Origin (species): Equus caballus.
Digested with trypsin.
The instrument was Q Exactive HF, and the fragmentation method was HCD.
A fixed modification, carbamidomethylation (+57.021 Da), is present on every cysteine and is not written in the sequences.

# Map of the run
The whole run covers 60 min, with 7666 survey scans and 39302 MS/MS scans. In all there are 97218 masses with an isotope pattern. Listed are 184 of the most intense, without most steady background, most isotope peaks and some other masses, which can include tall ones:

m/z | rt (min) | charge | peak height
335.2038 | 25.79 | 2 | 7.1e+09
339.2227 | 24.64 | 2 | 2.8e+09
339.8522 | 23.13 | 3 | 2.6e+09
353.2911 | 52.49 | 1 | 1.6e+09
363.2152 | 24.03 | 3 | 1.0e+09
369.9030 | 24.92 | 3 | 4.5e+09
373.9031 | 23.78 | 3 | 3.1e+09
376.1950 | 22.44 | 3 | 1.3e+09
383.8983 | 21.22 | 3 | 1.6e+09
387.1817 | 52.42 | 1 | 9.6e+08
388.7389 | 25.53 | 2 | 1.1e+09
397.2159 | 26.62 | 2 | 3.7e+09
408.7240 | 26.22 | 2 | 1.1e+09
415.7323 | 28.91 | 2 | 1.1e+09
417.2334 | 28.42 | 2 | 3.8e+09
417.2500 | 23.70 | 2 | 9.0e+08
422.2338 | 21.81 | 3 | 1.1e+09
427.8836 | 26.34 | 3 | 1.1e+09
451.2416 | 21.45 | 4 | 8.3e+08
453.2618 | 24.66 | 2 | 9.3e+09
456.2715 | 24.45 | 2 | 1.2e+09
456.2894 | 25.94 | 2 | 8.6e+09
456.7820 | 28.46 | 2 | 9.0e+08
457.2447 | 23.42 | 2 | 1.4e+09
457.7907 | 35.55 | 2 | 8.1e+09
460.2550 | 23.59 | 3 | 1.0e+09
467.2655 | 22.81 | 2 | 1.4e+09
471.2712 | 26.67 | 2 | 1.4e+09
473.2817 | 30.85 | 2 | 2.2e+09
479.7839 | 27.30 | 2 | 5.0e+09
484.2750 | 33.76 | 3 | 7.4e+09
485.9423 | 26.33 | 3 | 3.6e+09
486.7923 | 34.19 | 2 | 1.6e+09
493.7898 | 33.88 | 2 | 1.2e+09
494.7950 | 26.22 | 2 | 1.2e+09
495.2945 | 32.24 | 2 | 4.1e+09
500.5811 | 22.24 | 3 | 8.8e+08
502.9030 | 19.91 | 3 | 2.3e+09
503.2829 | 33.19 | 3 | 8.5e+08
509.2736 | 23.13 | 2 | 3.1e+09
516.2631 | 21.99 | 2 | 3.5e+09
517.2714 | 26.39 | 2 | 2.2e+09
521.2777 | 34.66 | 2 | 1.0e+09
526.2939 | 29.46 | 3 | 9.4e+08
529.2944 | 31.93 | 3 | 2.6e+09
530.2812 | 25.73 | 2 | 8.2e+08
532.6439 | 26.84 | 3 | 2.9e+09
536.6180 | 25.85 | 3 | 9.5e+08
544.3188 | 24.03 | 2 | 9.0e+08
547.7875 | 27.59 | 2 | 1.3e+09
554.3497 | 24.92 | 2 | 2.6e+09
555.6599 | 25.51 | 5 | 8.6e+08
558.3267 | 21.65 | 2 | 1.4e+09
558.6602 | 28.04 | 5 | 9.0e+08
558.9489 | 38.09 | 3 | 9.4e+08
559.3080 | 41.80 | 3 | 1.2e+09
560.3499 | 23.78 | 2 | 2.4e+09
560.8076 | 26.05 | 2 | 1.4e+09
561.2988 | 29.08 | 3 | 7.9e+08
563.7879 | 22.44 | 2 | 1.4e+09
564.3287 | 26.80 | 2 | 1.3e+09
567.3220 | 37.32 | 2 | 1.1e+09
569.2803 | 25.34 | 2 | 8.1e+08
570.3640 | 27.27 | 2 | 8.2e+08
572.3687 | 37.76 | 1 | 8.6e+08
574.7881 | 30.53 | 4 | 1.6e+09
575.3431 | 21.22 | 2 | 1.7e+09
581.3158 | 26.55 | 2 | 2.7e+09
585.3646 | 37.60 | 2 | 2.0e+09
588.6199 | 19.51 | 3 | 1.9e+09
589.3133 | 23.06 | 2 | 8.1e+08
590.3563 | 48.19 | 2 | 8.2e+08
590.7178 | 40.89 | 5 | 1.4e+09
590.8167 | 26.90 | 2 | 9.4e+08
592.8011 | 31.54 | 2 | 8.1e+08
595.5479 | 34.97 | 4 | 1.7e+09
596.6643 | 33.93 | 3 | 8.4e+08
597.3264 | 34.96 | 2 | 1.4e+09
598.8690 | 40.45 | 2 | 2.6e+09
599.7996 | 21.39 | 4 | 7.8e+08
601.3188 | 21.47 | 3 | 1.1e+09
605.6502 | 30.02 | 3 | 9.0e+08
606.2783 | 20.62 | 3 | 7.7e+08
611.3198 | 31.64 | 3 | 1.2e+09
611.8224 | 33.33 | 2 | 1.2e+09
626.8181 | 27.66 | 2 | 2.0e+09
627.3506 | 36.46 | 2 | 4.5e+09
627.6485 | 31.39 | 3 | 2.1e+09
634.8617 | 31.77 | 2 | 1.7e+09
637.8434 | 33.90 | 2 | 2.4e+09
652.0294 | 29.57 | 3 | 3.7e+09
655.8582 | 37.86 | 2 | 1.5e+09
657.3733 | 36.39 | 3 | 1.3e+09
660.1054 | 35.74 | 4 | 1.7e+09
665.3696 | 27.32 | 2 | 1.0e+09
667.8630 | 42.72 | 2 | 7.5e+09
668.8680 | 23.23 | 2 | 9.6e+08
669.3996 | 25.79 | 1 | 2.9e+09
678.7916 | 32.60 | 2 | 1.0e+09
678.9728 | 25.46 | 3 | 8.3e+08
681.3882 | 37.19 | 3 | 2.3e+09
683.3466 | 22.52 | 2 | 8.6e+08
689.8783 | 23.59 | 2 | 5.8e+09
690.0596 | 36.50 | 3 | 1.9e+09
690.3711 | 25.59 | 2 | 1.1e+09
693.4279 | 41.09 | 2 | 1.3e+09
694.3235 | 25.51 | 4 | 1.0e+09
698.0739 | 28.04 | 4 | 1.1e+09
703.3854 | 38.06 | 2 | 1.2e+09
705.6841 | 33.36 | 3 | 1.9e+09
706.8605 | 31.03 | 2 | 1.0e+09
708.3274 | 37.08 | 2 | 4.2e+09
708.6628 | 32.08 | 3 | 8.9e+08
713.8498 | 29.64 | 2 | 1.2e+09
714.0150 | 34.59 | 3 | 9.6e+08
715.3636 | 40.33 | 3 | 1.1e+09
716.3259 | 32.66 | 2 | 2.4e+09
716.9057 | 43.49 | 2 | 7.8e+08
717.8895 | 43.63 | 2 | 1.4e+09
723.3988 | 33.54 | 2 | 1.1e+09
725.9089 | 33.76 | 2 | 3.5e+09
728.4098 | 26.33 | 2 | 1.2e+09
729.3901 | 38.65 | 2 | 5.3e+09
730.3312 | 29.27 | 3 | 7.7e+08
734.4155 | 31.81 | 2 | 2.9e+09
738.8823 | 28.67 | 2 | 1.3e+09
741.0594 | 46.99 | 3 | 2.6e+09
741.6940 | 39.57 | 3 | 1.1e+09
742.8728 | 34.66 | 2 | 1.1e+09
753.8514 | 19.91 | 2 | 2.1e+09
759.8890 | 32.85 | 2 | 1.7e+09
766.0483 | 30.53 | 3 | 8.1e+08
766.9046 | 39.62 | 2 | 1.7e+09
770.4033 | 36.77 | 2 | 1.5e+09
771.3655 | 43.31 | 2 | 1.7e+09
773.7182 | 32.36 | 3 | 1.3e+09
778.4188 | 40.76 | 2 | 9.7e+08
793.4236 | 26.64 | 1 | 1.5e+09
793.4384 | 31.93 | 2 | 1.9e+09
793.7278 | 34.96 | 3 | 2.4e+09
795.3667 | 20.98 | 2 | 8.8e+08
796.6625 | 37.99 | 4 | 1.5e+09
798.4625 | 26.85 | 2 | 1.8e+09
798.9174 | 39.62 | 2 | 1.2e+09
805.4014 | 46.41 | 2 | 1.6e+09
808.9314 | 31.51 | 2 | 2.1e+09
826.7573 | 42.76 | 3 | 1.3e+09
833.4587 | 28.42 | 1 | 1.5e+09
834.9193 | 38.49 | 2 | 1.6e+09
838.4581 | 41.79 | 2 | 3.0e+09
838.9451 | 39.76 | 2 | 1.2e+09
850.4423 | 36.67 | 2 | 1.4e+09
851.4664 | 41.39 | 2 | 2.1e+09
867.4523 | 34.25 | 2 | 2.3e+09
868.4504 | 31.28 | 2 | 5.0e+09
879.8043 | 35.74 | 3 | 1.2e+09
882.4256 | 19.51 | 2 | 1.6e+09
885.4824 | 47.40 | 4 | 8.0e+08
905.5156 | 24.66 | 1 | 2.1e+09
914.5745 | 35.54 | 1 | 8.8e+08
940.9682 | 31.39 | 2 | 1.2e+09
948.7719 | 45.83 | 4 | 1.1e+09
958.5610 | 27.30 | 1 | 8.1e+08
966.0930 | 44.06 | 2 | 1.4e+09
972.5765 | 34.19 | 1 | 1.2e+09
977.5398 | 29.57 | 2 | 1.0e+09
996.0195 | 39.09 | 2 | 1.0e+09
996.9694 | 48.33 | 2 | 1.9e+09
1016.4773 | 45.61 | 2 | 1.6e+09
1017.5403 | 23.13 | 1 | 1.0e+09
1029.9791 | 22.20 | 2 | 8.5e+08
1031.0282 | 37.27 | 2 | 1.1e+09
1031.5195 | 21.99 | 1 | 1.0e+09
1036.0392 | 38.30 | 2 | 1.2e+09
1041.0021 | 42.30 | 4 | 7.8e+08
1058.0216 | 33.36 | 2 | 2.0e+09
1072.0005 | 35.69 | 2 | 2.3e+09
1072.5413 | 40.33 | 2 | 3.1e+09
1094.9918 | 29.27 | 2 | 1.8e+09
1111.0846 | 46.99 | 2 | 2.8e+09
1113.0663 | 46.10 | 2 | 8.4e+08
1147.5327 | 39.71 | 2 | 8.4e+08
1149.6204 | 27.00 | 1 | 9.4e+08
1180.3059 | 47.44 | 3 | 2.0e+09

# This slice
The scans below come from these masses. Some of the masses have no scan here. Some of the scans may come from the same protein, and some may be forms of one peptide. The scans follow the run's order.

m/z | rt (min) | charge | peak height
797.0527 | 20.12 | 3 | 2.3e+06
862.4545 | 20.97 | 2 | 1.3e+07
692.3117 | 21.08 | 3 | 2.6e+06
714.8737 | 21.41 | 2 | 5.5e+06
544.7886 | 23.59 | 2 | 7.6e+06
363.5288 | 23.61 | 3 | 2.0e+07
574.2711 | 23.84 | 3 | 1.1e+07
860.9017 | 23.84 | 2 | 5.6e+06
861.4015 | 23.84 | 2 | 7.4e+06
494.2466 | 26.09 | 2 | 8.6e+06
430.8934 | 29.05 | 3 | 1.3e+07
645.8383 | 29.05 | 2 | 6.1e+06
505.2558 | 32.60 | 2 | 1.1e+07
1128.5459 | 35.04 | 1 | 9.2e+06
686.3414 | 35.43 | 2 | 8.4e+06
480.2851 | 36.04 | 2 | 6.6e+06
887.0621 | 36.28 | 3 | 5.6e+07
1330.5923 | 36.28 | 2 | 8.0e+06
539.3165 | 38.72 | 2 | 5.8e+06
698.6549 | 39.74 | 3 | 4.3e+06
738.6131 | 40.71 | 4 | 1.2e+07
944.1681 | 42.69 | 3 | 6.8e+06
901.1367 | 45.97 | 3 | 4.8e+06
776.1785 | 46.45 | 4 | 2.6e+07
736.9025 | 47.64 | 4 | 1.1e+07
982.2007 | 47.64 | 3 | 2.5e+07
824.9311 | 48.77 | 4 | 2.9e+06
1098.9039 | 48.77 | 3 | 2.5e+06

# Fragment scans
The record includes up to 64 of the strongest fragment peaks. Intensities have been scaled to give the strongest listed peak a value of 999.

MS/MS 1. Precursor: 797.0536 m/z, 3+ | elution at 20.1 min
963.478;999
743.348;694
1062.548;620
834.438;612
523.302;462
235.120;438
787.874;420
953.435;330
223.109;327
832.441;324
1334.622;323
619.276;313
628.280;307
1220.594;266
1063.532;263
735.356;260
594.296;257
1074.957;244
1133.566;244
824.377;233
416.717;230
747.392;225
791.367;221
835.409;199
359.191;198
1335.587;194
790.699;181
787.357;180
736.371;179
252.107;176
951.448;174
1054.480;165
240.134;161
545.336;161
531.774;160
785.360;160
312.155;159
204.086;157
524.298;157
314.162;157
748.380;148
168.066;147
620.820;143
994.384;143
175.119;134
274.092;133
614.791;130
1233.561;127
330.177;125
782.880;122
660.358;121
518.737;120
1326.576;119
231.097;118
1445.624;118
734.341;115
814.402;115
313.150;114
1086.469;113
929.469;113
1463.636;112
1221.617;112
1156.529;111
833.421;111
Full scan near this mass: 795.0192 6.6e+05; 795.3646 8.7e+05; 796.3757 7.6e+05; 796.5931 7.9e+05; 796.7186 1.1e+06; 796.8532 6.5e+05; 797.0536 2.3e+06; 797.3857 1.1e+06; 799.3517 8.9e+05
Peak assignments: y4 = 545.336 | y5 = 660.358 | y6 = 747.392 | y7 = 834.438 | y8 = 963.478 | y9 = 1062.548 | y9++ = 531.774 | y10 = 1133.566 | y11 = 1220.594 | y12 = 1334.622 | y14++ = 782.880 | b2 = 252.107 | b5 = 594.296 | b7 = 824.377 | b8 = 953.435 | b9 = 1054.480 | b11++ = 628.280 | b12 = 1326.576 | b9-H2O++ = 518.737 | b11-H2O++ = 619.276 | p-H2O+++ = 790.699
Sequence: HNQTITEETNSAVESSDEIRK at M+1 - 0.99
Protein: DENN domain containing 4C (DENND4C, F7D7K2)

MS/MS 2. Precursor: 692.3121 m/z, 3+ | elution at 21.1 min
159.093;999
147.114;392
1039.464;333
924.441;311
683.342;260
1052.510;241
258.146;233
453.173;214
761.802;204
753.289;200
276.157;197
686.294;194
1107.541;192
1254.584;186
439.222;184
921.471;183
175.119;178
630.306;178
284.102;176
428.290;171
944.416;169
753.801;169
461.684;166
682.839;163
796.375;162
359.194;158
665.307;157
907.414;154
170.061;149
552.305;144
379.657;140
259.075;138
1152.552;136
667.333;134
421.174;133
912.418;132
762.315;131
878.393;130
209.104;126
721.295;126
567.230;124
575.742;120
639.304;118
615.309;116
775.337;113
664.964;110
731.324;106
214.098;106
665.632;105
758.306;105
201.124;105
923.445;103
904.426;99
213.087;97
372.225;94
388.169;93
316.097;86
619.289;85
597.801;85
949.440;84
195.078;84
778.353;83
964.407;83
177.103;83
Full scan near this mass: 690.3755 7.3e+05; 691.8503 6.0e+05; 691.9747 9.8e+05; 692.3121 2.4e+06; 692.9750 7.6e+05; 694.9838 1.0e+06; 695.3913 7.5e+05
Peak assignments: y1 = 147.114 | y2 = 276.157 | y3 = 439.222 | y4 = 552.305 | y5 = 667.333 | y6 = 796.375 | y7 = 924.441 | y8 = 1039.464 | y9 = 1152.552 | y15++ = 944.416 | b4 = 567.230 | b6 = 775.337 | b6++ = 388.169 | b7++ = 461.684 | b9++ = 575.742 | b12++ = 761.802 | b15++ = 964.407 | y2-H2O = 258.146 | y7-NH3 = 907.414 | y14-H2O++ = 878.393 | y15-CH4SO++ = 912.418 | b2-NH3 = 284.102 | b6-NH3 = 758.306 | b6-NH3++ = 379.657 | b7-NH3++ = 453.173 | b12-NH3++ = 753.289 | p-NH3+++ = 686.294 | internal HA = 209.104 | imm W = 159.093
Sequence: WNEHAHM(ox)IDQEDLYEK at M+1 - 0.99
Protein: Prenylcysteine oxidase 1 (PCYOX1, F6TMF6)

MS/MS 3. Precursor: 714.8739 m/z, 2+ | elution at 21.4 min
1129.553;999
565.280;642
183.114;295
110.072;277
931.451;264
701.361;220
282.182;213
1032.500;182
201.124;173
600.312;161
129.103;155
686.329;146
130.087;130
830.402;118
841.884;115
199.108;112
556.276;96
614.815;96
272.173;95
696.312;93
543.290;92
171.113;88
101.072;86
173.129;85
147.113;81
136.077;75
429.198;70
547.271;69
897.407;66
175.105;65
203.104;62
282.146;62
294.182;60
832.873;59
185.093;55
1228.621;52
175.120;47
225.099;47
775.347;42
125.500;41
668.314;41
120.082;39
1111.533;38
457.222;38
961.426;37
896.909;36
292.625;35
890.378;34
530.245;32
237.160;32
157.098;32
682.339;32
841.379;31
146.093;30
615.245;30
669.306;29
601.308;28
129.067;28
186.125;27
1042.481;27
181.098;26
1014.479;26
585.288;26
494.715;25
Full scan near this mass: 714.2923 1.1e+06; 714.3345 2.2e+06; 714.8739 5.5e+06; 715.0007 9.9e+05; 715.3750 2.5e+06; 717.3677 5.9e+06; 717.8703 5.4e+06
Peak assignments: y1 = 175.120 | y2 = 272.173 | y5 = 543.290 | y6 = 600.312 | y7 = 701.361 | y8 = 830.402 | y9 = 931.451 | y10 = 1032.500 | y11 = 1129.553 | y11++ = 565.280 | y12 = 1228.621 | y12++ = 614.815 | b2 = 201.124 | y9-H2O++ = 457.222 | y11-H2O = 1111.533 | y11-H2O++ = 556.276 | b2-H2O = 183.114 | b3-H2O = 282.182 | a2 = 173.129 | internal PS-CO = 157.098 | internal PT-CO = 171.113 | internal PT-H2O = 181.098 | internal PS = 185.093 | internal PT = 199.108 | internal TT = 203.104 | internal PTTE = 429.198 | internal PTTET = 530.245
Sequence: VTVPTTETGPSSPR - 0.99
Protein: Mucin 5AC, oligomeric mucus/gel-forming (A0A9L0SP35)

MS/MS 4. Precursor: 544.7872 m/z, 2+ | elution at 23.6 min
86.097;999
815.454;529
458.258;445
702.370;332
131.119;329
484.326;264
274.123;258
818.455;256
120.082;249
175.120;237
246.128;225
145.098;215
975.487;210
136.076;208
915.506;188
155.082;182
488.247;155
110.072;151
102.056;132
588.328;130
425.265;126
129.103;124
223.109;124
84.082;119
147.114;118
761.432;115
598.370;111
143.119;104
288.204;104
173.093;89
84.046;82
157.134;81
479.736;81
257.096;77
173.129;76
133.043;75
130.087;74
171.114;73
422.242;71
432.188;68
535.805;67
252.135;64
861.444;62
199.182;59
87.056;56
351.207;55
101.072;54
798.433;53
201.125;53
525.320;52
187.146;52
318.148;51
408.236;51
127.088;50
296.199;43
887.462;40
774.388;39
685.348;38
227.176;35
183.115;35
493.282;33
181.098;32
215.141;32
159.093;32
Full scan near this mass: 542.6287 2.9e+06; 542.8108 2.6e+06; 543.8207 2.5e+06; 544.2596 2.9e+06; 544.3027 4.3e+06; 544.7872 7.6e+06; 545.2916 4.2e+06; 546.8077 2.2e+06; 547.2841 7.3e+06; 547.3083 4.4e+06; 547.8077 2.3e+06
Peak assignments: y1 = 175.120 | y2 = 288.204 | y3 = 425.265 | y4 = 588.328 | y5 = 702.370 | y6 = 815.454 | y6++ = 408.236 | y7 = 975.487 | y7++ = 488.247 | b2 = 274.123 | y5-NH3 = 685.348 | y6-NH3 = 798.433 | y7-NH3++ = 479.736 | a2 = 246.128 | imm L/I = 86.097 | imm N = 87.056 | imm H = 110.072 | imm C(cam) = 133.043 | imm Y = 136.076
Sequence: LCLNYHIR - 0.90
Protein: Mucin 5AC, oligomeric mucus/gel-forming (A0A9L0SP35)

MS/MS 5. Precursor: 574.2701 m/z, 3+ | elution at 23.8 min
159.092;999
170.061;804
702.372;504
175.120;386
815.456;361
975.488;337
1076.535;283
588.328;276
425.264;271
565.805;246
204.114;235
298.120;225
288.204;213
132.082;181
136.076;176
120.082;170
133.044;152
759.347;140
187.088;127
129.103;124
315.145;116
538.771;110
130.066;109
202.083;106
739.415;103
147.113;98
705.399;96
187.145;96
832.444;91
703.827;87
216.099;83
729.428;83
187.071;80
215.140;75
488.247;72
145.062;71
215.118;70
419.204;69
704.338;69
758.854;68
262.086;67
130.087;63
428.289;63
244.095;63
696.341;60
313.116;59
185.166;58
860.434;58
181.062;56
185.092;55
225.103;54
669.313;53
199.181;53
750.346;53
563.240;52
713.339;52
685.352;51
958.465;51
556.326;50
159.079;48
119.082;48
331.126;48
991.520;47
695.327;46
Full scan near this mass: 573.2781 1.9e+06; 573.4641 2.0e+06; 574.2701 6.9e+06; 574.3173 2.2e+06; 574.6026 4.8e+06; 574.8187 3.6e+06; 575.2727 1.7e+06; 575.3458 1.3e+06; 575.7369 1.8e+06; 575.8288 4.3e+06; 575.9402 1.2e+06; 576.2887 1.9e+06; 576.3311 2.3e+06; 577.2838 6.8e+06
Peak assignments: y1 = 175.120 | y2 = 288.204 | y3 = 425.264 | y4 = 588.328 | y5 = 702.372 | y6 = 815.456 | y7 = 975.488 | y7++ = 488.247 | y8 = 1076.535 | y8++ = 538.771 | y12++ = 703.827 | b2 = 315.145 | y7-NH3 = 958.465 | y13-H2O++ = 758.854 | y13-NH3++ = 759.347 | b2-NH3 = 298.120 | internal SG = 145.062 | internal GE-CO = 159.079 | internal GE = 187.071 | internal SGG = 202.083 | internal QS = 216.099 | internal GGE = 244.095 | internal TC = 262.086 | internal SGGE = 331.126 | imm C(cam) = 133.044 | imm Y = 136.076 | imm W = 159.092
Sequence: WQSGGETCLNYHIR - 0.99
Protein: Mucin 5AC, oligomeric mucus/gel-forming (A0A9L0SP35)

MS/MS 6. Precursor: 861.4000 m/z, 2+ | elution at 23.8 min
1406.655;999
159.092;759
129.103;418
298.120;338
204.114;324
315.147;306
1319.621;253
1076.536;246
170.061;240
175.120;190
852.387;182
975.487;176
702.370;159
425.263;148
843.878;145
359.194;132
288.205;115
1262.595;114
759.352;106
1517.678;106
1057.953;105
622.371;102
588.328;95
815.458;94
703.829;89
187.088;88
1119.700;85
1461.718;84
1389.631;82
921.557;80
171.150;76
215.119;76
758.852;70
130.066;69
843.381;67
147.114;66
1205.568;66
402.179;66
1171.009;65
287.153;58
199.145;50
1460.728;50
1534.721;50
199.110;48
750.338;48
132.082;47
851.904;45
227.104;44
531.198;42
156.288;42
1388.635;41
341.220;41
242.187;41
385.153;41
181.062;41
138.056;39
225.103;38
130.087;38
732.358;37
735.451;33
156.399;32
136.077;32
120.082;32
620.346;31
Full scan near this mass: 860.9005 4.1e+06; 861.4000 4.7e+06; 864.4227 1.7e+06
Peak assignments: y1 = 175.120 | y2 = 288.205 | y3 = 425.263 | y4 = 588.328 | y5 = 702.370 | y6 = 815.458 | y7 = 975.487 | y8 = 1076.536 | y9 = 1205.568 | y10 = 1262.595 | y11 = 1319.621 | y12 = 1406.655 | y12++ = 703.829 | y13 = 1534.721 | b2 = 315.147 | b3 = 402.179 | y12-H2O = 1388.635 | y12-NH3 = 1389.631 | y13-NH3 = 1517.678 | y13-H2O++ = 758.852 | y13-NH3++ = 759.352 | b2-NH3 = 298.120 | b3-NH3 = 385.153 | a2 = 287.153 | p-NH3++ = 852.387 | imm Y = 136.077 | imm W = 159.092
Sequence: WQSGGETCLNYHIR at M+1 - 0.99
Protein: Mucin 5AC, oligomeric mucus/gel-forming (A0A9L0SP35)

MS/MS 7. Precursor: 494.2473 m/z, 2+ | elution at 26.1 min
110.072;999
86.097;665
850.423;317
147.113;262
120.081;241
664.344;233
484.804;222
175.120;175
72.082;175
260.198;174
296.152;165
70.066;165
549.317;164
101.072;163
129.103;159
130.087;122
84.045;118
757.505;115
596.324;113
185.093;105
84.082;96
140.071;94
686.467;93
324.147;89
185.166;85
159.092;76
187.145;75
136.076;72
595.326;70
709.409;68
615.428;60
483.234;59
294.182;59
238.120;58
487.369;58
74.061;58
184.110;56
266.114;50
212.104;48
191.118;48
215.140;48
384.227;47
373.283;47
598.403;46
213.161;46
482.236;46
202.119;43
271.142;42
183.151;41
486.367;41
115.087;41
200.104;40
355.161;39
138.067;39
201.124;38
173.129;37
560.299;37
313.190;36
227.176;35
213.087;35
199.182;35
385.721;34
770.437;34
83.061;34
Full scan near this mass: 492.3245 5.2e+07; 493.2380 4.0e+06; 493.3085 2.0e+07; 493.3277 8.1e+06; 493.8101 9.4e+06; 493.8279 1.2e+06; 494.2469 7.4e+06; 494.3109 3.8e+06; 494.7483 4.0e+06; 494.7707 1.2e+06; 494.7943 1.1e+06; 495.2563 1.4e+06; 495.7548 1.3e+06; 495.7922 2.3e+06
Peak assignments: y1 = 175.120 | y4 = 549.317 | y5 = 664.344 | y6 = 850.423 | b2 = 324.147 | a2 = 296.152 | imm L/I = 86.097 | imm H = 110.072 | imm F = 120.081 | imm W = 159.092
Sequence: HWDFNIR - 0.98
Protein: Phospholipase B-like (PLBD1, A0A9L0S1D6)

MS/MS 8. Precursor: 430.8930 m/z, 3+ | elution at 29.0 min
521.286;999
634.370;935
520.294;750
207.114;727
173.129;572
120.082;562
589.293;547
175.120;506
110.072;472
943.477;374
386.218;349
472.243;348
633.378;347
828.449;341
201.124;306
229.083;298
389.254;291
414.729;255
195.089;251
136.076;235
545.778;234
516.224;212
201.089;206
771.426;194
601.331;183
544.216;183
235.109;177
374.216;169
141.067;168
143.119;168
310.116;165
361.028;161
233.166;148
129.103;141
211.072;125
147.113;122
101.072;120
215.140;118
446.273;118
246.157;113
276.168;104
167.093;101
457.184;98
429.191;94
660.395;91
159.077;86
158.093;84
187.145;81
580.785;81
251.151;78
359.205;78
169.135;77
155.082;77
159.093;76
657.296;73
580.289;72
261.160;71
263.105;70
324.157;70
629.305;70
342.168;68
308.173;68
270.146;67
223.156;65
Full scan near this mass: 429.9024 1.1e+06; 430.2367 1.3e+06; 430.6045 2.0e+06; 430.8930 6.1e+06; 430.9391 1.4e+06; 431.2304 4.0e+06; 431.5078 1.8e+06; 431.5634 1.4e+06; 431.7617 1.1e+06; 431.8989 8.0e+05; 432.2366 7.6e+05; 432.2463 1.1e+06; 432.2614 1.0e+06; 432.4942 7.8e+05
Peak assignments: y1 = 175.120 | y2 = 246.157 | y3 = 374.216 | y4 = 521.286 | y5 = 634.370 | y6 = 771.426 | y6++ = 386.218 | y7 = 828.449 | y7++ = 414.729 | y8 = 943.477 | y8++ = 472.243 | y9++ = 545.778 | y10++ = 589.293 | b2 = 201.124 | b6 = 657.296 | y1-NH3 = 158.093 | y10-H2O++ = 580.289 | y10-NH3++ = 580.785 | a2 = 173.129 | a6 = 629.305 | internal GH-CO = 167.093 | internal GH = 195.089 | internal SF-CO = 207.114 | internal HI-CO = 223.156 | internal IF-CO = 233.166 | internal SF = 235.109 | internal HI = 251.151 | internal IF = 261.160 | internal FD = 263.105 | internal GHI = 308.173 | internal DGH = 310.116 | internal FDGH = 457.184 | imm Q = 101.072 | imm H = 110.072 | imm F = 120.082
Sequence: ISFDGHIFQAR - 0.99
Protein: Mucin 5AC, oligomeric mucus/gel-forming (A0A9L0SP35)

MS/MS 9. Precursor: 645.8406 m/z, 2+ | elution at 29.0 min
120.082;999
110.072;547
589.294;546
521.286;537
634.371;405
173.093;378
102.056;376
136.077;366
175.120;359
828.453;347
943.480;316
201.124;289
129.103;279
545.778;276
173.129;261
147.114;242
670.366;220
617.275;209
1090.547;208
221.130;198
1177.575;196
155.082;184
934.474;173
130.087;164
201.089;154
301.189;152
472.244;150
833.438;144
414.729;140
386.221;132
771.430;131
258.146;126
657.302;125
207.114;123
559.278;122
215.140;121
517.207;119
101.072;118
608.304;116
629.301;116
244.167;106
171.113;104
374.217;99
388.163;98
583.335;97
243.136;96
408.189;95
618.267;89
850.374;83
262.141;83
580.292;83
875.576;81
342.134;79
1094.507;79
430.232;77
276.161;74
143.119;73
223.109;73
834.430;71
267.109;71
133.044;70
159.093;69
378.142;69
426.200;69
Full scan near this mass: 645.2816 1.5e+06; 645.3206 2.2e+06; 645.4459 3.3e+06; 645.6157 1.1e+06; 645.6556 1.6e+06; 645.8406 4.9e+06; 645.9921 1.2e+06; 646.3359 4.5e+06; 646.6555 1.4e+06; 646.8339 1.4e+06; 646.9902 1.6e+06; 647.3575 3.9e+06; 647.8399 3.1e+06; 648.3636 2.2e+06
Same neutral mass as scan 8, at another charge and at about the same time. Recurring here: that scan's y6, y6++, y7, y7++, y8, y8++, y9++ and y10++.
Peak assignments: y1 = 175.120 | y3 = 374.217 | y4 = 521.286 | y5 = 634.371 | y6 = 771.430 | y6++ = 386.221 | y7 = 828.453 | y7++ = 414.729 | y8 = 943.480 | y8++ = 472.244 | y9 = 1090.547 | y9++ = 545.778 | y10 = 1177.575 | y10++ = 589.294 | b2 = 201.124 | b6 = 657.302 | y10-H2O++ = 580.292 | a2 = 173.129 | imm Q = 101.072 | imm H = 110.072 | imm F = 120.082
Sequence: ISFDGHIFQAR - 0.99
Protein: Mucin 5AC, oligomeric mucus/gel-forming (A0A9L0SP35)

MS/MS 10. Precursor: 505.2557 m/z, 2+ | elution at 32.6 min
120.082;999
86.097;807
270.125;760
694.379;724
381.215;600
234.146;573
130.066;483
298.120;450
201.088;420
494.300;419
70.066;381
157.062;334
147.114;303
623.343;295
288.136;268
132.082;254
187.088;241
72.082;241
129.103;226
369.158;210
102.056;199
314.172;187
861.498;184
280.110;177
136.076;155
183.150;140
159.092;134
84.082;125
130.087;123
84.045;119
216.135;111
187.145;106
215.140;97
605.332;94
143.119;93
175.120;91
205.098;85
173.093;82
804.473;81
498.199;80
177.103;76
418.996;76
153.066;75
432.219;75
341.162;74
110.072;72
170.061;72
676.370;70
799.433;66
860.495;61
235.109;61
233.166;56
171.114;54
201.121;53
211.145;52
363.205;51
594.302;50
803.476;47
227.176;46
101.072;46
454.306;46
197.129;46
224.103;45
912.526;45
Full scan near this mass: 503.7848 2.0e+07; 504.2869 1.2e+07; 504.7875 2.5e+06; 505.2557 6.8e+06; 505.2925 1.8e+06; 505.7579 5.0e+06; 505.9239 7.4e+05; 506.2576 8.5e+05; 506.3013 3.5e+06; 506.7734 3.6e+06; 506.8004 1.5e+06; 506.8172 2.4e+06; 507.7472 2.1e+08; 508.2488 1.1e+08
Peak assignments: y1 = 147.114 | y2 = 234.146 | y3 = 381.215 | y4 = 494.300 | y5 = 623.343 | y6 = 694.379 | y1-H2O = 129.103 | y1-NH3 = 130.087 | y2-H2O = 216.135 | y3-H2O = 363.205 | y5-H2O = 605.332 | y6-H2O = 676.370 | y7-NH3++ = 432.219 | b2-H2O = 298.120 | b3-H2O = 369.158 | b4-H2O = 498.199 | a1 = 102.056 | a2 = 288.136 | internal AE-CO = 173.093 | internal AE = 201.088 | internal FS = 235.109 | internal AEI = 314.172 | imm E-H2O = 84.045 | imm K-NH3 = 84.082 | imm L/I = 86.097 | imm F = 120.082 | imm W = 159.092
Sequence: EWAEIFSK - 0.99
Protein: Phospholipase B-like (PLBD1, A0A9L0S1D6)

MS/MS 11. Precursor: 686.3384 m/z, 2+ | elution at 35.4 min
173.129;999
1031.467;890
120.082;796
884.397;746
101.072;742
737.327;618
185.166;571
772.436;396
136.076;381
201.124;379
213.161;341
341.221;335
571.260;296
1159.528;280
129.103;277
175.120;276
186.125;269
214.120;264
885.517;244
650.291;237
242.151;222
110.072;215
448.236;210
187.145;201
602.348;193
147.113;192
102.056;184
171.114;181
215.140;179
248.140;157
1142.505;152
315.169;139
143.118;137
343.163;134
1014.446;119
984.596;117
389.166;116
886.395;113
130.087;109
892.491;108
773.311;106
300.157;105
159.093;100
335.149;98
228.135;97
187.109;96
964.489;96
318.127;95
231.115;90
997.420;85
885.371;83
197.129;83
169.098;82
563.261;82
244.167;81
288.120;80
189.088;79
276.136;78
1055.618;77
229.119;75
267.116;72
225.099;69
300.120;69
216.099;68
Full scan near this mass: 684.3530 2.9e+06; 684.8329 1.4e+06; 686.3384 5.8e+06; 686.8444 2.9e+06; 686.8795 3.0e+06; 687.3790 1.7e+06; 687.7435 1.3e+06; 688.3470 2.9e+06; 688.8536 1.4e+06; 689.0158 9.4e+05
Peak assignments: y1 = 175.120 | y2 = 335.149 | y3 = 448.236 | y4 = 563.261 | y5 = 650.291 | y6 = 737.327 | y7 = 884.397 | y8 = 1031.467 | y9 = 1159.528 | b2 = 213.161 | b3 = 341.221 | y2-NH3 = 318.127 | y8-NH3 = 1014.446 | y9-NH3 = 1142.505 | y9-H2O++ = 571.260 | a2 = 185.166 | internal DI-CO = 201.124 | internal DI = 229.119 | internal LQ = 242.151 | internal QF-CO = 248.140 | internal QF = 276.136 | imm Q = 101.072 | imm F = 120.082
Sequence: VLQFFSSDICR - 0.90
Protein: Platelet glycoprotein 4 (CD36, F6U904)

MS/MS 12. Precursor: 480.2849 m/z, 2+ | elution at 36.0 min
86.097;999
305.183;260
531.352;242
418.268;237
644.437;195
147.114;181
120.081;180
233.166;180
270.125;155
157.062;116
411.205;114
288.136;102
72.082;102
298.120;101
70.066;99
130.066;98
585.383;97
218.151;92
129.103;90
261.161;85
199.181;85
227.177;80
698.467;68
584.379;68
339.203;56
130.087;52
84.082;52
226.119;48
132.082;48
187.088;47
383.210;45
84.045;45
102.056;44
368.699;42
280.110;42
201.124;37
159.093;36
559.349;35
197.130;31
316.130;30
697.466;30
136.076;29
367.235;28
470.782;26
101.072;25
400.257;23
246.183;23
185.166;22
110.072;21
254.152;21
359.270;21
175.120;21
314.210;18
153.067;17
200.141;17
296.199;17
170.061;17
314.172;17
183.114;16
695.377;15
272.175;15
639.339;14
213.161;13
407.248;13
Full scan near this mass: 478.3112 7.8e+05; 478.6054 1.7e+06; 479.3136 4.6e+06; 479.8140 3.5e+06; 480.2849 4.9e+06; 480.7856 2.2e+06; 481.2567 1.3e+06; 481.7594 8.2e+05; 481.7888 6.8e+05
Peak assignments: y1 = 147.114 | y2 = 218.151 | y3 = 305.183 | y4 = 418.268 | y5 = 531.352 | y6 = 644.437 | b2 = 316.130 | y1-H2O = 129.103 | y1-NH3 = 130.087 | y2-H2O = 200.141 | y2-NH3 = 201.124 | y4-H2O = 400.257 | y6-NH3++ = 314.210 | y7-NH3++ = 407.248 | b2-H2O = 298.120 | b3-H2O = 411.205 | a1 = 102.056 | a2 = 288.136 | internal LL-CO = 199.181 | internal LL = 227.177 | imm E-H2O = 84.045 | imm K-NH3 = 84.082 | imm L/I = 86.097 | imm W = 159.093
Sequence: EWLLLSAK - 0.99
Protein: Glucose-6-phosphate isomerase (GPI, A0A9L0SXU9)

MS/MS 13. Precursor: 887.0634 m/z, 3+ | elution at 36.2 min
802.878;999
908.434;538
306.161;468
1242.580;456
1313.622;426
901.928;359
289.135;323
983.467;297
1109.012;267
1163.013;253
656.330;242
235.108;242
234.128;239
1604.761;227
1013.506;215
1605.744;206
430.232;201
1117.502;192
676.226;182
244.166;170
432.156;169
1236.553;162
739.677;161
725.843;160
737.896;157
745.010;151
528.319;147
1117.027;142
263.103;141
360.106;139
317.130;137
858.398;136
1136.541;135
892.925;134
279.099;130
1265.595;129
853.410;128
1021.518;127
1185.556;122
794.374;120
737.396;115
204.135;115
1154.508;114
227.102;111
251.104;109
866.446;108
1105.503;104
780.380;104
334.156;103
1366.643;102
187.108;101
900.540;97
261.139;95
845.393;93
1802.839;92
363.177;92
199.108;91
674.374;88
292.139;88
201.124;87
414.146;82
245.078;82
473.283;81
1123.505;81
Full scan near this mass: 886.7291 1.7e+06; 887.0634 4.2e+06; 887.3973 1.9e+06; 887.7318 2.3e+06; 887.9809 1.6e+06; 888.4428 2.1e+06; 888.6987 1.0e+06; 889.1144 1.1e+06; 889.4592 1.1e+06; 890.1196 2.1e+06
Peak assignments: y4 = 473.283 | y6 = 737.396 | y7 = 866.446 | y8 = 1013.506 | y10 = 1185.556 | y11 = 1242.580 | y12 = 1313.622 | y13++ = 725.843 | y15 = 1604.761 | y15++ = 802.878 | y16++ = 853.410 | y17 = 1802.839 | y17++ = 901.928 | y18++ = 983.467 | y20++ = 1105.503 | y21++ = 1163.013 | y22++ = 1236.553 | b2 = 334.156 | y15-NH3++ = 794.374 | y17-H2O++ = 892.925 | y21-NH3++ = 1154.508 | a2 = 306.161 | internal PT = 199.108 | internal YA = 235.108 | internal DE = 245.078 | internal DY-CO = 251.104 | internal FD = 263.103 | internal DY = 279.099 | internal PGH = 292.139 | internal DED = 360.106 | internal PGHA = 363.177
Sequence: WFDEDYPTPGHAGGDFETYANIR at M+1 - 0.99
Protein: Mucin 5AC, oligomeric mucus/gel-forming (A0A9L0SP35)

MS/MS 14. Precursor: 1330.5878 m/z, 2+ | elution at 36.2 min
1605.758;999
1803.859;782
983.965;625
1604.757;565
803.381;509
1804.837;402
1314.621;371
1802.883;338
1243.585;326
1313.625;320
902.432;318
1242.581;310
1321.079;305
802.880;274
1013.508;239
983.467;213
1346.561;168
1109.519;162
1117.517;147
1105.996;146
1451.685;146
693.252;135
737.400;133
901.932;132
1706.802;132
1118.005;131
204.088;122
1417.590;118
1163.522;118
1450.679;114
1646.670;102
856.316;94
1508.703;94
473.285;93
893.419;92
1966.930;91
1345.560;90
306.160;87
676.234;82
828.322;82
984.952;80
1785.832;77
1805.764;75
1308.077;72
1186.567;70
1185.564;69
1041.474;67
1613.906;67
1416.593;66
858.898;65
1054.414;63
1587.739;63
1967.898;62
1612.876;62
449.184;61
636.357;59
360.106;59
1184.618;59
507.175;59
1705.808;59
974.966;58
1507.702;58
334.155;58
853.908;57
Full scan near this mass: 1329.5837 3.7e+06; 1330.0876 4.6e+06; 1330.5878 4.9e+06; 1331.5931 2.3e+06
Peak assignments: y4 = 473.285 | y5 = 636.357 | y6 = 737.400 | y8 = 1013.508 | y10 = 1185.564 | y11 = 1242.581 | y12 = 1313.625 | y13 = 1450.679 | y14 = 1507.702 | y15 = 1604.757 | y15++ = 802.880 | y16 = 1705.808 | y17 = 1802.883 | y17++ = 901.932 | y18++ = 983.467 | b2 = 334.155 | b3 = 449.184 | b5 = 693.252 | b6 = 856.316 | b8 = 1054.414 | b11 = 1345.560 | b12 = 1416.593 | y15-NH3 = 1587.739 | y17-NH3 = 1785.832 | y17-NH3++ = 893.419 | y18-NH3++ = 974.966 | a2 = 306.160 | a6 = 828.322 | p-NH3++ = 1321.079 | internal DED = 360.106 | internal FDED = 507.175 | y15++ M+1 = 803.381 | y17++ M+1 = 902.432 | y18++ M+1 = 983.965 | y10 M+1 = 1186.567 | y11 M+1 = 1243.585 | y12 M+1 = 1314.621 | b11 M+1 = 1346.561 | b12 M+1 = 1417.590 | y13 M+1 = 1451.685 | y14 M+1 = 1508.703 | y15 M+1 = 1605.758 | y16 M+1 = 1706.802
Sequence: WFDEDYPTPGHAGGDFETYANIR at M+2 - 0.99
Protein: Mucin 5AC, oligomeric mucus/gel-forming (A0A9L0SP35)

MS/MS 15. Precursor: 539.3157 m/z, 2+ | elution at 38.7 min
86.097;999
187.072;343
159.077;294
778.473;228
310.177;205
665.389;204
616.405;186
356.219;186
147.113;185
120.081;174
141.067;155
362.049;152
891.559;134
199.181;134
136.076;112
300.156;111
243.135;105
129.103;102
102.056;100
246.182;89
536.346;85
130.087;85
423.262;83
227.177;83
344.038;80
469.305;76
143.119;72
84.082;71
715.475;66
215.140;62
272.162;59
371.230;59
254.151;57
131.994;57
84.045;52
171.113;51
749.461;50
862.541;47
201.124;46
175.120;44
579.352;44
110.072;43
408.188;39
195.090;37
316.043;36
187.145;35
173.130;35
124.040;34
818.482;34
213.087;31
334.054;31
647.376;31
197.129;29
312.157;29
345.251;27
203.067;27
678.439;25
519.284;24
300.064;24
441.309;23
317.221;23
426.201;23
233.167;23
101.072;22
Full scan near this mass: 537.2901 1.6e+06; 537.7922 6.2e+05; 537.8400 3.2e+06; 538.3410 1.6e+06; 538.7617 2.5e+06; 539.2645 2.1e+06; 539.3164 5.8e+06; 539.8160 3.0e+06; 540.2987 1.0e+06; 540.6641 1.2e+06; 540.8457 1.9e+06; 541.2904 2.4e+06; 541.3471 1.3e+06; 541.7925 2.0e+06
Peak assignments: y1 = 147.113 | y2 = 310.177 | y3 = 423.262 | y4 = 536.346 | y5 = 665.389 | y6 = 778.473 | y7 = 891.559 | b2 = 187.072 | b3 = 300.156 | y1-H2O = 129.103 | y1-NH3 = 130.087 | y5-H2O = 647.376 | a2 = 159.077 | a3 = 272.162 | internal LL-CO = 199.181 | internal EL-CO = 215.140 | internal LL = 227.177 | internal EL = 243.135 | internal ELL = 356.219 | internal LLEL = 469.305 | internal ELLY = 519.284 | imm E-H2O = 84.045 | imm K-NH3 = 84.082 | imm L/I = 86.097 | imm E = 102.056 | imm Y = 136.076
Sequence: GELLELLYK - 0.99
Protein: Adenosine deaminase (ADA, A0A9L0SKI6)

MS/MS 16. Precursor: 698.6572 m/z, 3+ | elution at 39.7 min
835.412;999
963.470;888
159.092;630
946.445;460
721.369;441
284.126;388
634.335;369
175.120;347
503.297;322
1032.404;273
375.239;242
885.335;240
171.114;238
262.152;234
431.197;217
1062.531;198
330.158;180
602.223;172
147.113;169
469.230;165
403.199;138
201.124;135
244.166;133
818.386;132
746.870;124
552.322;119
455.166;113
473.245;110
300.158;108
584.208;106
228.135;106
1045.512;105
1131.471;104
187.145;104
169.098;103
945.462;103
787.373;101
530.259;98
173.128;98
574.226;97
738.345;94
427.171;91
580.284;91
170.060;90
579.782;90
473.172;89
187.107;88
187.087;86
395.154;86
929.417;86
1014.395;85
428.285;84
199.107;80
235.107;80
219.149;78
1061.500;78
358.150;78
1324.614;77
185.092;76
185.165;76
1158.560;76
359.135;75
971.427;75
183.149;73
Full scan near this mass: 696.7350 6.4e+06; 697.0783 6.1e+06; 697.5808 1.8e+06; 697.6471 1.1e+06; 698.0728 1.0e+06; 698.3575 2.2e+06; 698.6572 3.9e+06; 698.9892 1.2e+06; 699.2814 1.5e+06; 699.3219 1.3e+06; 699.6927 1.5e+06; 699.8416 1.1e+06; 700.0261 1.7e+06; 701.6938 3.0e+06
Peak assignments: y1 = 175.120 | y2 = 262.152 | y3 = 375.239 | y4 = 503.297 | y5 = 634.335 | y6 = 721.369 | y7 = 835.412 | y8 = 963.470 | y9 = 1062.531 | y11 = 1324.614 | y13++ = 746.870 | b4 = 358.150 | b5 = 473.172 | b6 = 602.223 | b9 = 885.335 | b10 = 1032.404 | b11 = 1131.471 | y7-NH3 = 818.386 | y8-H2O = 945.462 | y8-NH3 = 946.445 | y9-NH3 = 1045.512 | y13-NH3++ = 738.345 | b5-H2O = 455.166 | b6-H2O = 584.208 | b10-H2O = 1014.395 | a4 = 330.158 | a6 = 574.226 | internal PA = 169.098 | internal LS-CO = 173.128 | internal LS = 201.124 | internal VQ = 228.135 | internal PAD = 284.126 | internal GWD = 359.135 | internal PADF = 431.197 | internal PADFV = 530.259 | imm W = 159.092
Sequence: GGGWDEPADFVQNSMQLSR - 0.99
Protein: Ras GTPase-activating-like protein IQGAP1 (IQGAP1, A0A3Q2HXB2)

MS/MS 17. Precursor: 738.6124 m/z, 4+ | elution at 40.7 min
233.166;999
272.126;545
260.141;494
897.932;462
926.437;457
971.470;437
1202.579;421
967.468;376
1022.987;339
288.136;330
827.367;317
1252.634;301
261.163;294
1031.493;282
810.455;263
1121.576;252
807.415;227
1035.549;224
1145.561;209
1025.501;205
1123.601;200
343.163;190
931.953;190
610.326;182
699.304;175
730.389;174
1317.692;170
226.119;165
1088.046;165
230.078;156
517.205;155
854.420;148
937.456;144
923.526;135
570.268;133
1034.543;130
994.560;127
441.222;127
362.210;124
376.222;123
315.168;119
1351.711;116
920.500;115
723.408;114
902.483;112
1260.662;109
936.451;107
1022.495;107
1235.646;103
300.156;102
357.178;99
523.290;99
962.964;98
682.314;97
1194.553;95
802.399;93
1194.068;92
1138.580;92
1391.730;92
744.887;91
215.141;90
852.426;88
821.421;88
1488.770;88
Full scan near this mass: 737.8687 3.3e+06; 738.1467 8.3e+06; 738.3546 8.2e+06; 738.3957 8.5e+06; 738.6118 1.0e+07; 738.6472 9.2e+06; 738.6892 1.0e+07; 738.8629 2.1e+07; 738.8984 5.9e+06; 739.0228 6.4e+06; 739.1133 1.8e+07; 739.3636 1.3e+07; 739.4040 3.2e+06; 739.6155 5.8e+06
Peak assignments: y3 = 441.222 | y4 = 570.268 | y5 = 699.304 | y6 = 827.367 | y7 = 926.437 | y8 = 1025.501 | y9 = 1138.580 | y10 = 1252.634 | y11 = 1351.711 | y12 = 1488.770 | y12++ = 744.887 | y13++ = 802.399 | y15++ = 931.953 | y16++ = 967.468 | y17++ = 1031.493 | y18++ = 1088.046 | y19++ = 1145.561 | y20++ = 1202.579 | b2 = 261.163 | b3 = 362.210 | y9-NH3 = 1121.576 | y17-H2O++ = 1022.495 | y17-NH3++ = 1022.987 | y20-NH3++ = 1194.068 | a2 = 233.166 | internal IT = 215.141 | internal ND = 230.078 | internal TW-CO = 260.141 | internal TW = 288.136 | internal DIQ = 357.178 | internal TWND = 517.205
Sequence: FITWNDIQACVDHVNLVVQEEHER - 0.99
Protein: Ras GTPase-activating-like protein IQGAP1 (IQGAP1, A0A3Q2HXB2)
Looks chimeric with: VGDALTLAVGHLDDLPGALSNLSDLHAHK, charge 4, m/z 738.14; its peaks: b3 = 272.126 | b4 = 343.163 | y7 = 807.415 | y8 = 920.500 | y9 = 1034.543

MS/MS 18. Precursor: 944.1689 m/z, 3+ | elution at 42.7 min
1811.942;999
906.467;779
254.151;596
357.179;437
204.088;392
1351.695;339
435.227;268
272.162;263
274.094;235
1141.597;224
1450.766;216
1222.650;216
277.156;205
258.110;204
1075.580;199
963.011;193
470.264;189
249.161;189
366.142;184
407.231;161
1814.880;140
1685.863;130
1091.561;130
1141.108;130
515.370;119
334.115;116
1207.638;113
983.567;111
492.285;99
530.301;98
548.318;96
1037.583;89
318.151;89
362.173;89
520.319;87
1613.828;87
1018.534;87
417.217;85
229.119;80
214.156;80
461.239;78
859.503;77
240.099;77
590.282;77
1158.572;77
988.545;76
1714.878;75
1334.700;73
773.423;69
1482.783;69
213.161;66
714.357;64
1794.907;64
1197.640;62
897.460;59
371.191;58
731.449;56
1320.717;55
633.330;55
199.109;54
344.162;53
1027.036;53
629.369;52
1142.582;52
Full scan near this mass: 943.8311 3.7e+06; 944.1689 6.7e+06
Peak assignments: y4 = 515.370 | y6 = 731.449 | y7 = 859.503 | y8 = 988.545 | y9 = 1075.580 | y10 = 1222.650 | y11 = 1351.695 | y12 = 1450.766 | y13 = 1613.828 | y14 = 1714.878 | y15 = 1811.942 | y15++ = 906.467 | y16++ = 963.011 | y17++ = 1027.036 | y18++ = 1091.561 | y20++ = 1197.640 | b3 = 272.162 | b4 = 435.227 | y15-NH3 = 1794.907 | y15-H2O++ = 897.460 | y17-NH3++ = 1018.534 | b3-H2O = 254.151 | b4-H2O = 417.217 | b5-H2O = 530.301 | b6-H2O = 629.369 | a4 = 407.231 | internal PT = 199.109 | internal IV = 213.161 | internal VE = 229.119 | internal EQ-H2O = 240.099 | internal LY-CO = 249.161 | internal EQ = 258.110 | internal LY = 277.156 | internal PTY-H2O = 344.162 | internal VEQ = 357.179 | internal PTY = 362.173 | internal PTYV = 461.239 | internal IVEQ = 470.264 | internal PTYVE = 590.282
Sequence: GTLYIVEQIPTYVEFSEQTDVLRK at M+2 - 0.99
Protein: Phospholipase B-like (PLBD1, A0A9L0S1D6)

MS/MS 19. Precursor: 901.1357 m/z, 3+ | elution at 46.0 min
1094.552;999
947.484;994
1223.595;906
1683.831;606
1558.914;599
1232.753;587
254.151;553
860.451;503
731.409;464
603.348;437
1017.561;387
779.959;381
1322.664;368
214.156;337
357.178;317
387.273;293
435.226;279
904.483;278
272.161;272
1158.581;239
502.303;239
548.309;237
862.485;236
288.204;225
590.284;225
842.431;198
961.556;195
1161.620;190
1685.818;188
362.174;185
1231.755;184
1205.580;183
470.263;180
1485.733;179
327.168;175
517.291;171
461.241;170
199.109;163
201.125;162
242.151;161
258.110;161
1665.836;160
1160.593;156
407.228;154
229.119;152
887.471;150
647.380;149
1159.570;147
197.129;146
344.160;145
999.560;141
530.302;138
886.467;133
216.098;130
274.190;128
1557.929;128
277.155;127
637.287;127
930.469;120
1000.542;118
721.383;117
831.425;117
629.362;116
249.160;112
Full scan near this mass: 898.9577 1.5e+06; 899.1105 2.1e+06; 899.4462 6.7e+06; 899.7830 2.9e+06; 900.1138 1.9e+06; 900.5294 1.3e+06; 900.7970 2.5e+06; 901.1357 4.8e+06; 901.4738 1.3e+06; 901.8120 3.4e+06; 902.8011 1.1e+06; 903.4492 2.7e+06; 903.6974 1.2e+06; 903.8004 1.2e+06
Peak assignments: y2 = 288.204 | y3 = 387.273 | y4 = 502.303 | y5 = 603.348 | y6 = 731.409 | y7 = 860.451 | y8 = 947.484 | y9 = 1094.552 | y10 = 1223.595 | y11 = 1322.664 | y12 = 1485.733 | y14 = 1683.831 | b3 = 272.161 | b4 = 435.226 | b5 = 548.309 | b6 = 647.380 | b8 = 904.483 | b9 = 1017.561 | y10-H2O = 1205.580 | b3-H2O = 254.151 | b5-H2O = 530.302 | b6-H2O = 629.362 | b8-H2O = 886.467 | b9-H2O = 999.560 | b9-NH3 = 1000.542 | a4 = 407.228 | internal PT = 199.109 | internal VE-CO = 201.125 | internal QI-CO = 214.156 | internal VE = 229.119 | internal QI = 242.151 | internal LY-CO = 249.160 | internal EQ = 258.110 | internal LY = 277.155 | internal PTY-H2O = 344.160 | internal VEQ = 357.178 | internal PTY = 362.174 | internal PTYV = 461.241 | internal IVEQ = 470.263 | internal PTYVE = 590.284 | b8-H2O M+1 = 887.471
Sequence: GTLYIVEQIPTYVEFSEQTDVLR at M+1 - 0.99
Protein: Phospholipase B-like (PLBD1, A0A9L0S1D6)

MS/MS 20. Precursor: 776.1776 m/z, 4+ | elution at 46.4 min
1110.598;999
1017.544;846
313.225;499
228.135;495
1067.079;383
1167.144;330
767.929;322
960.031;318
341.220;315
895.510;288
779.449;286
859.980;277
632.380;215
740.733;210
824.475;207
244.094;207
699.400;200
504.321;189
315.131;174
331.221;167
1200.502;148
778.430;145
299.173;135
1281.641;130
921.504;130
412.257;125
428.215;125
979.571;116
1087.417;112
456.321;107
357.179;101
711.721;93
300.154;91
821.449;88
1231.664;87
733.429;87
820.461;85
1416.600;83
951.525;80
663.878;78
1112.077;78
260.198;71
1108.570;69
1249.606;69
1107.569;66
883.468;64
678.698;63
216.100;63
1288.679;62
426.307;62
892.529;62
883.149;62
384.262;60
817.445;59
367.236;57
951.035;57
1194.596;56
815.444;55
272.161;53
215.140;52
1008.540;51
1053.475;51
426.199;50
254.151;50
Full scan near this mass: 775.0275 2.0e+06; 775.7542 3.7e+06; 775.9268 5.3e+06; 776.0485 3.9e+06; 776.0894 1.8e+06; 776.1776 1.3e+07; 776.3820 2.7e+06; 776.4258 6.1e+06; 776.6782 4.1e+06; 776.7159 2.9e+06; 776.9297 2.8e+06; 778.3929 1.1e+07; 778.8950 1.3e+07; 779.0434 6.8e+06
Peak assignments: y2 = 331.221 | y12++ = 663.878 | y13++ = 699.400 | y14++ = 767.929 | y15++ = 824.475 | y17++ = 895.510 | y18++ = 960.031 | y19++ = 1017.544 | y19+++ = 678.698 | y20++ = 1067.079 | y20+++ = 711.721 | y21++ = 1110.598 | y21+++ = 740.733 | y22++ = 1167.144 | y22+++ = 778.430 | y23++ = 1231.664 | y23+++ = 821.449 | y24++ = 1288.679 | b3 = 228.135 | b4 = 341.220 | y18-H2O++ = 951.035 | y19-H2O++ = 1008.540 | b10-NH3 = 951.525 | a4 = 313.225 | internal NE-CO = 216.100 | internal NE = 244.094 | internal LAN = 299.173 | internal ANE = 315.131 | internal NEL = 357.179 | internal ILAN = 412.257 | internal LANE = 428.215
Sequence: IGGILANELSVDEAALHAAVIAINEAVDRR at M+1 - 0.90; alternatively IGGILAN(deam)ELSVDEAALHAAVIAINEAVDRR - 0.05
Deamidation and a 13C precursor both add about 1 Da.
Protein: Ras GTPase-activating-like protein IQGAP1 (IQGAP1, A0A3Q2HXB2)

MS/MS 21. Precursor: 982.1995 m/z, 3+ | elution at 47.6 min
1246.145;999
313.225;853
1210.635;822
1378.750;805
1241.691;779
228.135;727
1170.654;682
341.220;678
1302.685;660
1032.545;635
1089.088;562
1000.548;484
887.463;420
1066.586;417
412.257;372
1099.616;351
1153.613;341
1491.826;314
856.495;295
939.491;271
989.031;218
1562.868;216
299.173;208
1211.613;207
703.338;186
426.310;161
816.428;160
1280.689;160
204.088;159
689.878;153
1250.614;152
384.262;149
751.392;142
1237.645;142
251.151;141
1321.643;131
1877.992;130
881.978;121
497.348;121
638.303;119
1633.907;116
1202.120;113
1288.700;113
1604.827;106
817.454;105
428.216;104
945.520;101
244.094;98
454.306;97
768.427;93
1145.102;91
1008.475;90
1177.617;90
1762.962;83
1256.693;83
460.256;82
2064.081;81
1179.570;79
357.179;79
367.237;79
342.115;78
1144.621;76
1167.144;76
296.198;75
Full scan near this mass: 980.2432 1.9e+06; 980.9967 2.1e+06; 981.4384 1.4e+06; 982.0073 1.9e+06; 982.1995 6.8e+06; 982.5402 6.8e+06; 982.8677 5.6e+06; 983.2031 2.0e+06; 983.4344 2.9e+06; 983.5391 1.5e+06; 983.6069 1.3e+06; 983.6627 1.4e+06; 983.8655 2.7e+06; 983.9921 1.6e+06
Peak assignments: y4 = 460.256 | y6 = 703.338 | y7 = 816.428 | y8 = 887.463 | y9 = 1000.548 | y10 = 1099.616 | y11 = 1170.654 | y12 = 1241.691 | y13 = 1378.750 | y13++ = 689.878 | y14 = 1491.826 | y15 = 1562.868 | y16 = 1633.907 | y16++ = 817.454 | y17 = 1762.962 | y17++ = 881.978 | y18 = 1877.992 | y18++ = 939.491 | y19++ = 989.031 | y20 = 2064.081 | y20++ = 1032.545 | y21++ = 1089.088 | y22++ = 1153.613 | y23++ = 1210.635 | y24++ = 1246.145 | y25++ = 1302.685 | b3 = 228.135 | b4 = 341.220 | b5 = 454.306 | b8 = 768.427 | y22-NH3++ = 1145.102 | y23-NH3++ = 1202.120 | y24-NH3++ = 1237.645 | b8-NH3 = 751.392 | a4 = 313.225 | a5 = 426.310 | internal NE = 244.094 | internal LH = 251.151 | internal LAN = 299.173 | internal NEL = 357.179 | internal ILAN = 412.257 | internal LANE = 428.216
Sequence: IGGILANELSVDEAALHAAVIAINEAVDR - 0.99
Protein: Ras GTPase-activating-like protein IQGAP1 (IQGAP1, A0A3Q2HXB2)

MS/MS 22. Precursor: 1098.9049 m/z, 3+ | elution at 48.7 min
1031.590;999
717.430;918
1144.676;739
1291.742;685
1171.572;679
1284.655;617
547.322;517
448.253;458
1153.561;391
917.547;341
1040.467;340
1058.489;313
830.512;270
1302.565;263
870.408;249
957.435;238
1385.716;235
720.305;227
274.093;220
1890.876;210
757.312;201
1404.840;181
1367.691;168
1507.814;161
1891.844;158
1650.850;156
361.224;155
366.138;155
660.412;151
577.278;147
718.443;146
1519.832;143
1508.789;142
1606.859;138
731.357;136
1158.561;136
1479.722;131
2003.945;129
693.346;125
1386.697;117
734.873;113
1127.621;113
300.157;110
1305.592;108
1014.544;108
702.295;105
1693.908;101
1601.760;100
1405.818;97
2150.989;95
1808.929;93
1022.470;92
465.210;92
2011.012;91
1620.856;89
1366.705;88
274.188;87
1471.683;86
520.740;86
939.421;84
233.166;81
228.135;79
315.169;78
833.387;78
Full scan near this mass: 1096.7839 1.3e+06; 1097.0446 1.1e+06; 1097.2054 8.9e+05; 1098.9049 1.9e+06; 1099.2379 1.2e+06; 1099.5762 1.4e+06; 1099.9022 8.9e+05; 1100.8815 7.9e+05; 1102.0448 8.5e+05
Peak assignments: y2 = 274.188 | y3 = 361.224 | y4 = 448.253 | y5 = 547.322 | y6 = 660.412 | y7 = 717.430 | y8 = 830.512 | y9 = 917.547 | y10 = 1031.590 | y11 = 1144.676 | y12 = 1291.742 | y13 = 1404.840 | y14 = 1519.832 | y15 = 1606.859 | y16 = 1693.908 | y17 = 1808.929 | y19 = 2011.012 | b6 = 757.312 | b7 = 870.408 | b8 = 957.435 | b9 = 1058.489 | b10 = 1171.572 | b11 = 1284.655 | b12 = 1385.716 | b12++ = 693.346 | b14 = 1601.760 | b17 = 1890.876 | b18 = 2003.945 | b19 = 2150.989 | y10-NH3 = 1014.544 | y11-NH3 = 1127.621 | b8-H2O = 939.421 | b9-H2O = 1040.467 | b9-H2O++ = 520.740 | b10-H2O = 1153.561 | b10-H2O++ = 577.278 | b12-H2O = 1367.691 | b13-H2O++ = 734.873 | internal IN = 228.135 | internal INS = 315.169
Sequence: HLDEFDLSTILTTDSSDLFINSIGIVSSVR - 0.99
Protein: Prenylcysteine oxidase 1 (PCYOX1, F6TMF6)

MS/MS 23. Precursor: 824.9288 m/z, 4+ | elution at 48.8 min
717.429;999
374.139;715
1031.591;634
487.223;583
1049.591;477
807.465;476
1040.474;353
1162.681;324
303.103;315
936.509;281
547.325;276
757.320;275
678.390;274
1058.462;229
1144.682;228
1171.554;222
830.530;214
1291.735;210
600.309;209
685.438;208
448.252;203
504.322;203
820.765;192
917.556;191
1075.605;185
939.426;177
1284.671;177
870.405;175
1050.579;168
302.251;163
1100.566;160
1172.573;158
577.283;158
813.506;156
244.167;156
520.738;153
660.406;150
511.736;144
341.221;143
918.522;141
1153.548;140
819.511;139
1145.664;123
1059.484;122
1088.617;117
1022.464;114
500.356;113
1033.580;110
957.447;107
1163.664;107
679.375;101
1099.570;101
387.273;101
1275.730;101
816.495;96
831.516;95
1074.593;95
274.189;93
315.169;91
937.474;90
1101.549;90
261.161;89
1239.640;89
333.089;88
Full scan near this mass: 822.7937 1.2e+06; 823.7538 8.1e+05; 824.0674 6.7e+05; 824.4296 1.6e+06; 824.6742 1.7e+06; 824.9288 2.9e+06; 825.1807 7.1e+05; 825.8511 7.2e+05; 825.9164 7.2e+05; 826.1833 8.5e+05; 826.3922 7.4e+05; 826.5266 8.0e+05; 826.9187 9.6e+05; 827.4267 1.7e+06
Peak assignments: y2 = 274.189 | y4 = 448.252 | y5 = 547.325 | y6 = 660.406 | y7 = 717.429 | y8 = 830.530 | y9 = 917.556 | y10 = 1031.591 | y11 = 1144.682 | y12 = 1291.735 | b6 = 757.320 | b7 = 870.405 | b8 = 957.447 | b9 = 1058.462 | b10 = 1171.554 | b11 = 1284.671 | b8-H2O = 939.426 | b9-H2O = 1040.474 | b9-H2O++ = 520.738 | b10-H2O = 1153.548 | b10-H2O++ = 577.283 | internal INS = 315.169
Sequence: HLDEFDLSTILTTDSSDLFINSIGIVSSVR at M+2 - 0.99
Protein: Prenylcysteine oxidase 1 (PCYOX1, F6TMF6)

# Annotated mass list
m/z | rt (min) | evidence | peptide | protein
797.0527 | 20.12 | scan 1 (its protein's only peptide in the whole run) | HNQTITEETNSAVESSDEIRK at M+1 | DENND4C (rests on one peptide)
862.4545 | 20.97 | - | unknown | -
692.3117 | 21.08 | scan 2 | WNEHAHM(ox)IDQEDLYEK at M+1 | PCYOX1
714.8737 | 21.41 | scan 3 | VTVPTTETGPSSPR | Mucin 5AC, oligomeric mucus/gel-forming (A0A9L0SP35)
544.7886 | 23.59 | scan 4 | LCLNYHIR | Mucin 5AC, oligomeric mucus/gel-forming (A0A9L0SP35)
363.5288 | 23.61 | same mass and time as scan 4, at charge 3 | LCLNYHIR | Mucin 5AC, oligomeric mucus/gel-forming (A0A9L0SP35)
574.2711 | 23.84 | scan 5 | WQSGGETCLNYHIR | Mucin 5AC, oligomeric mucus/gel-forming (A0A9L0SP35)
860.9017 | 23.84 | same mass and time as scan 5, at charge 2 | WQSGGETCLNYHIR | Mucin 5AC, oligomeric mucus/gel-forming (A0A9L0SP35)
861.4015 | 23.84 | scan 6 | WQSGGETCLNYHIR at M+1 | Mucin 5AC, oligomeric mucus/gel-forming (A0A9L0SP35)
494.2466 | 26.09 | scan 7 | HWDFNIR | PLBD1
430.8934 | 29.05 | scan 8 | ISFDGHIFQAR | Mucin 5AC, oligomeric mucus/gel-forming (A0A9L0SP35)
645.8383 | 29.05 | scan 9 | ISFDGHIFQAR | Mucin 5AC, oligomeric mucus/gel-forming (A0A9L0SP35)
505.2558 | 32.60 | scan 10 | EWAEIFSK | PLBD1
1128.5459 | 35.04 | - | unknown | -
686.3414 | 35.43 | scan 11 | VLQFFSSDICR | CD36
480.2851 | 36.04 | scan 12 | EWLLLSAK | GPI
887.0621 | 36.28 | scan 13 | WFDEDYPTPGHAGGDFETYANIR at M+1 | Mucin 5AC, oligomeric mucus/gel-forming (A0A9L0SP35)
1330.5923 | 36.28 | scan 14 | WFDEDYPTPGHAGGDFETYANIR at M+2 | Mucin 5AC, oligomeric mucus/gel-forming (A0A9L0SP35)
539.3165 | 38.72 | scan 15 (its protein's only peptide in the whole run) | GELLELLYK | ADA (rests on one peptide)
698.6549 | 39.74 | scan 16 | GGGWDEPADFVQNSMQLSR | IQGAP1
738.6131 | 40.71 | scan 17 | FITWNDIQACVDHVNLVVQEEHER | IQGAP1
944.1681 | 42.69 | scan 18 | GTLYIVEQIPTYVEFSEQTDVLRK at M+2 | PLBD1
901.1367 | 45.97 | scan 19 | GTLYIVEQIPTYVEFSEQTDVLR at M+1 | PLBD1
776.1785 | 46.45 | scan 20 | IGGILANELSVDEAALHAAVIAINEAVDRR at M+1 | IQGAP1
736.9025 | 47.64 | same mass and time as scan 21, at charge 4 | IGGILANELSVDEAALHAAVIAINEAVDR | IQGAP1
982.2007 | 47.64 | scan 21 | IGGILANELSVDEAALHAAVIAINEAVDR | IQGAP1
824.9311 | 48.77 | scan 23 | HLDEFDLSTILTTDSSDLFINSIGIVSSVR at M+2 | PCYOX1
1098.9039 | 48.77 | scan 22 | HLDEFDLSTILTTDSSDLFINSIGIVSSVR | PCYOX1

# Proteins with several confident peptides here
- Scans 2, 22 and 23: 2 peptides of Prenylcysteine oxidase 1 (PCYOX1, F6TMF6). These scans cover residues 359-388 and 482-497 of its 502 residues.
- Scans 3, 4, 5, 6, 8, 9, 13 and 14: 5 peptides of Mucin 5AC, oligomeric mucus/gel-forming (A0A9L0SP35). These scans cover residues 22-35, 303-325, 378-385, 521-534 and 957-967 of its 1516 residues.
- Scans 7, 10, 18 and 19: 4 peptides of Phospholipase B-like (PLBD1, A0A9L0S1D6). These scans cover residues 261-267, 339-346 and 373-396 of its 557 residues.
- Scans 16, 17, 20 and 21: 4 peptides of Ras GTPase-activating-like protein IQGAP1 (IQGAP1, A0A3Q2HXB2). These scans cover residues 394-423, 707-730 and 896-914 of its 1849 residues.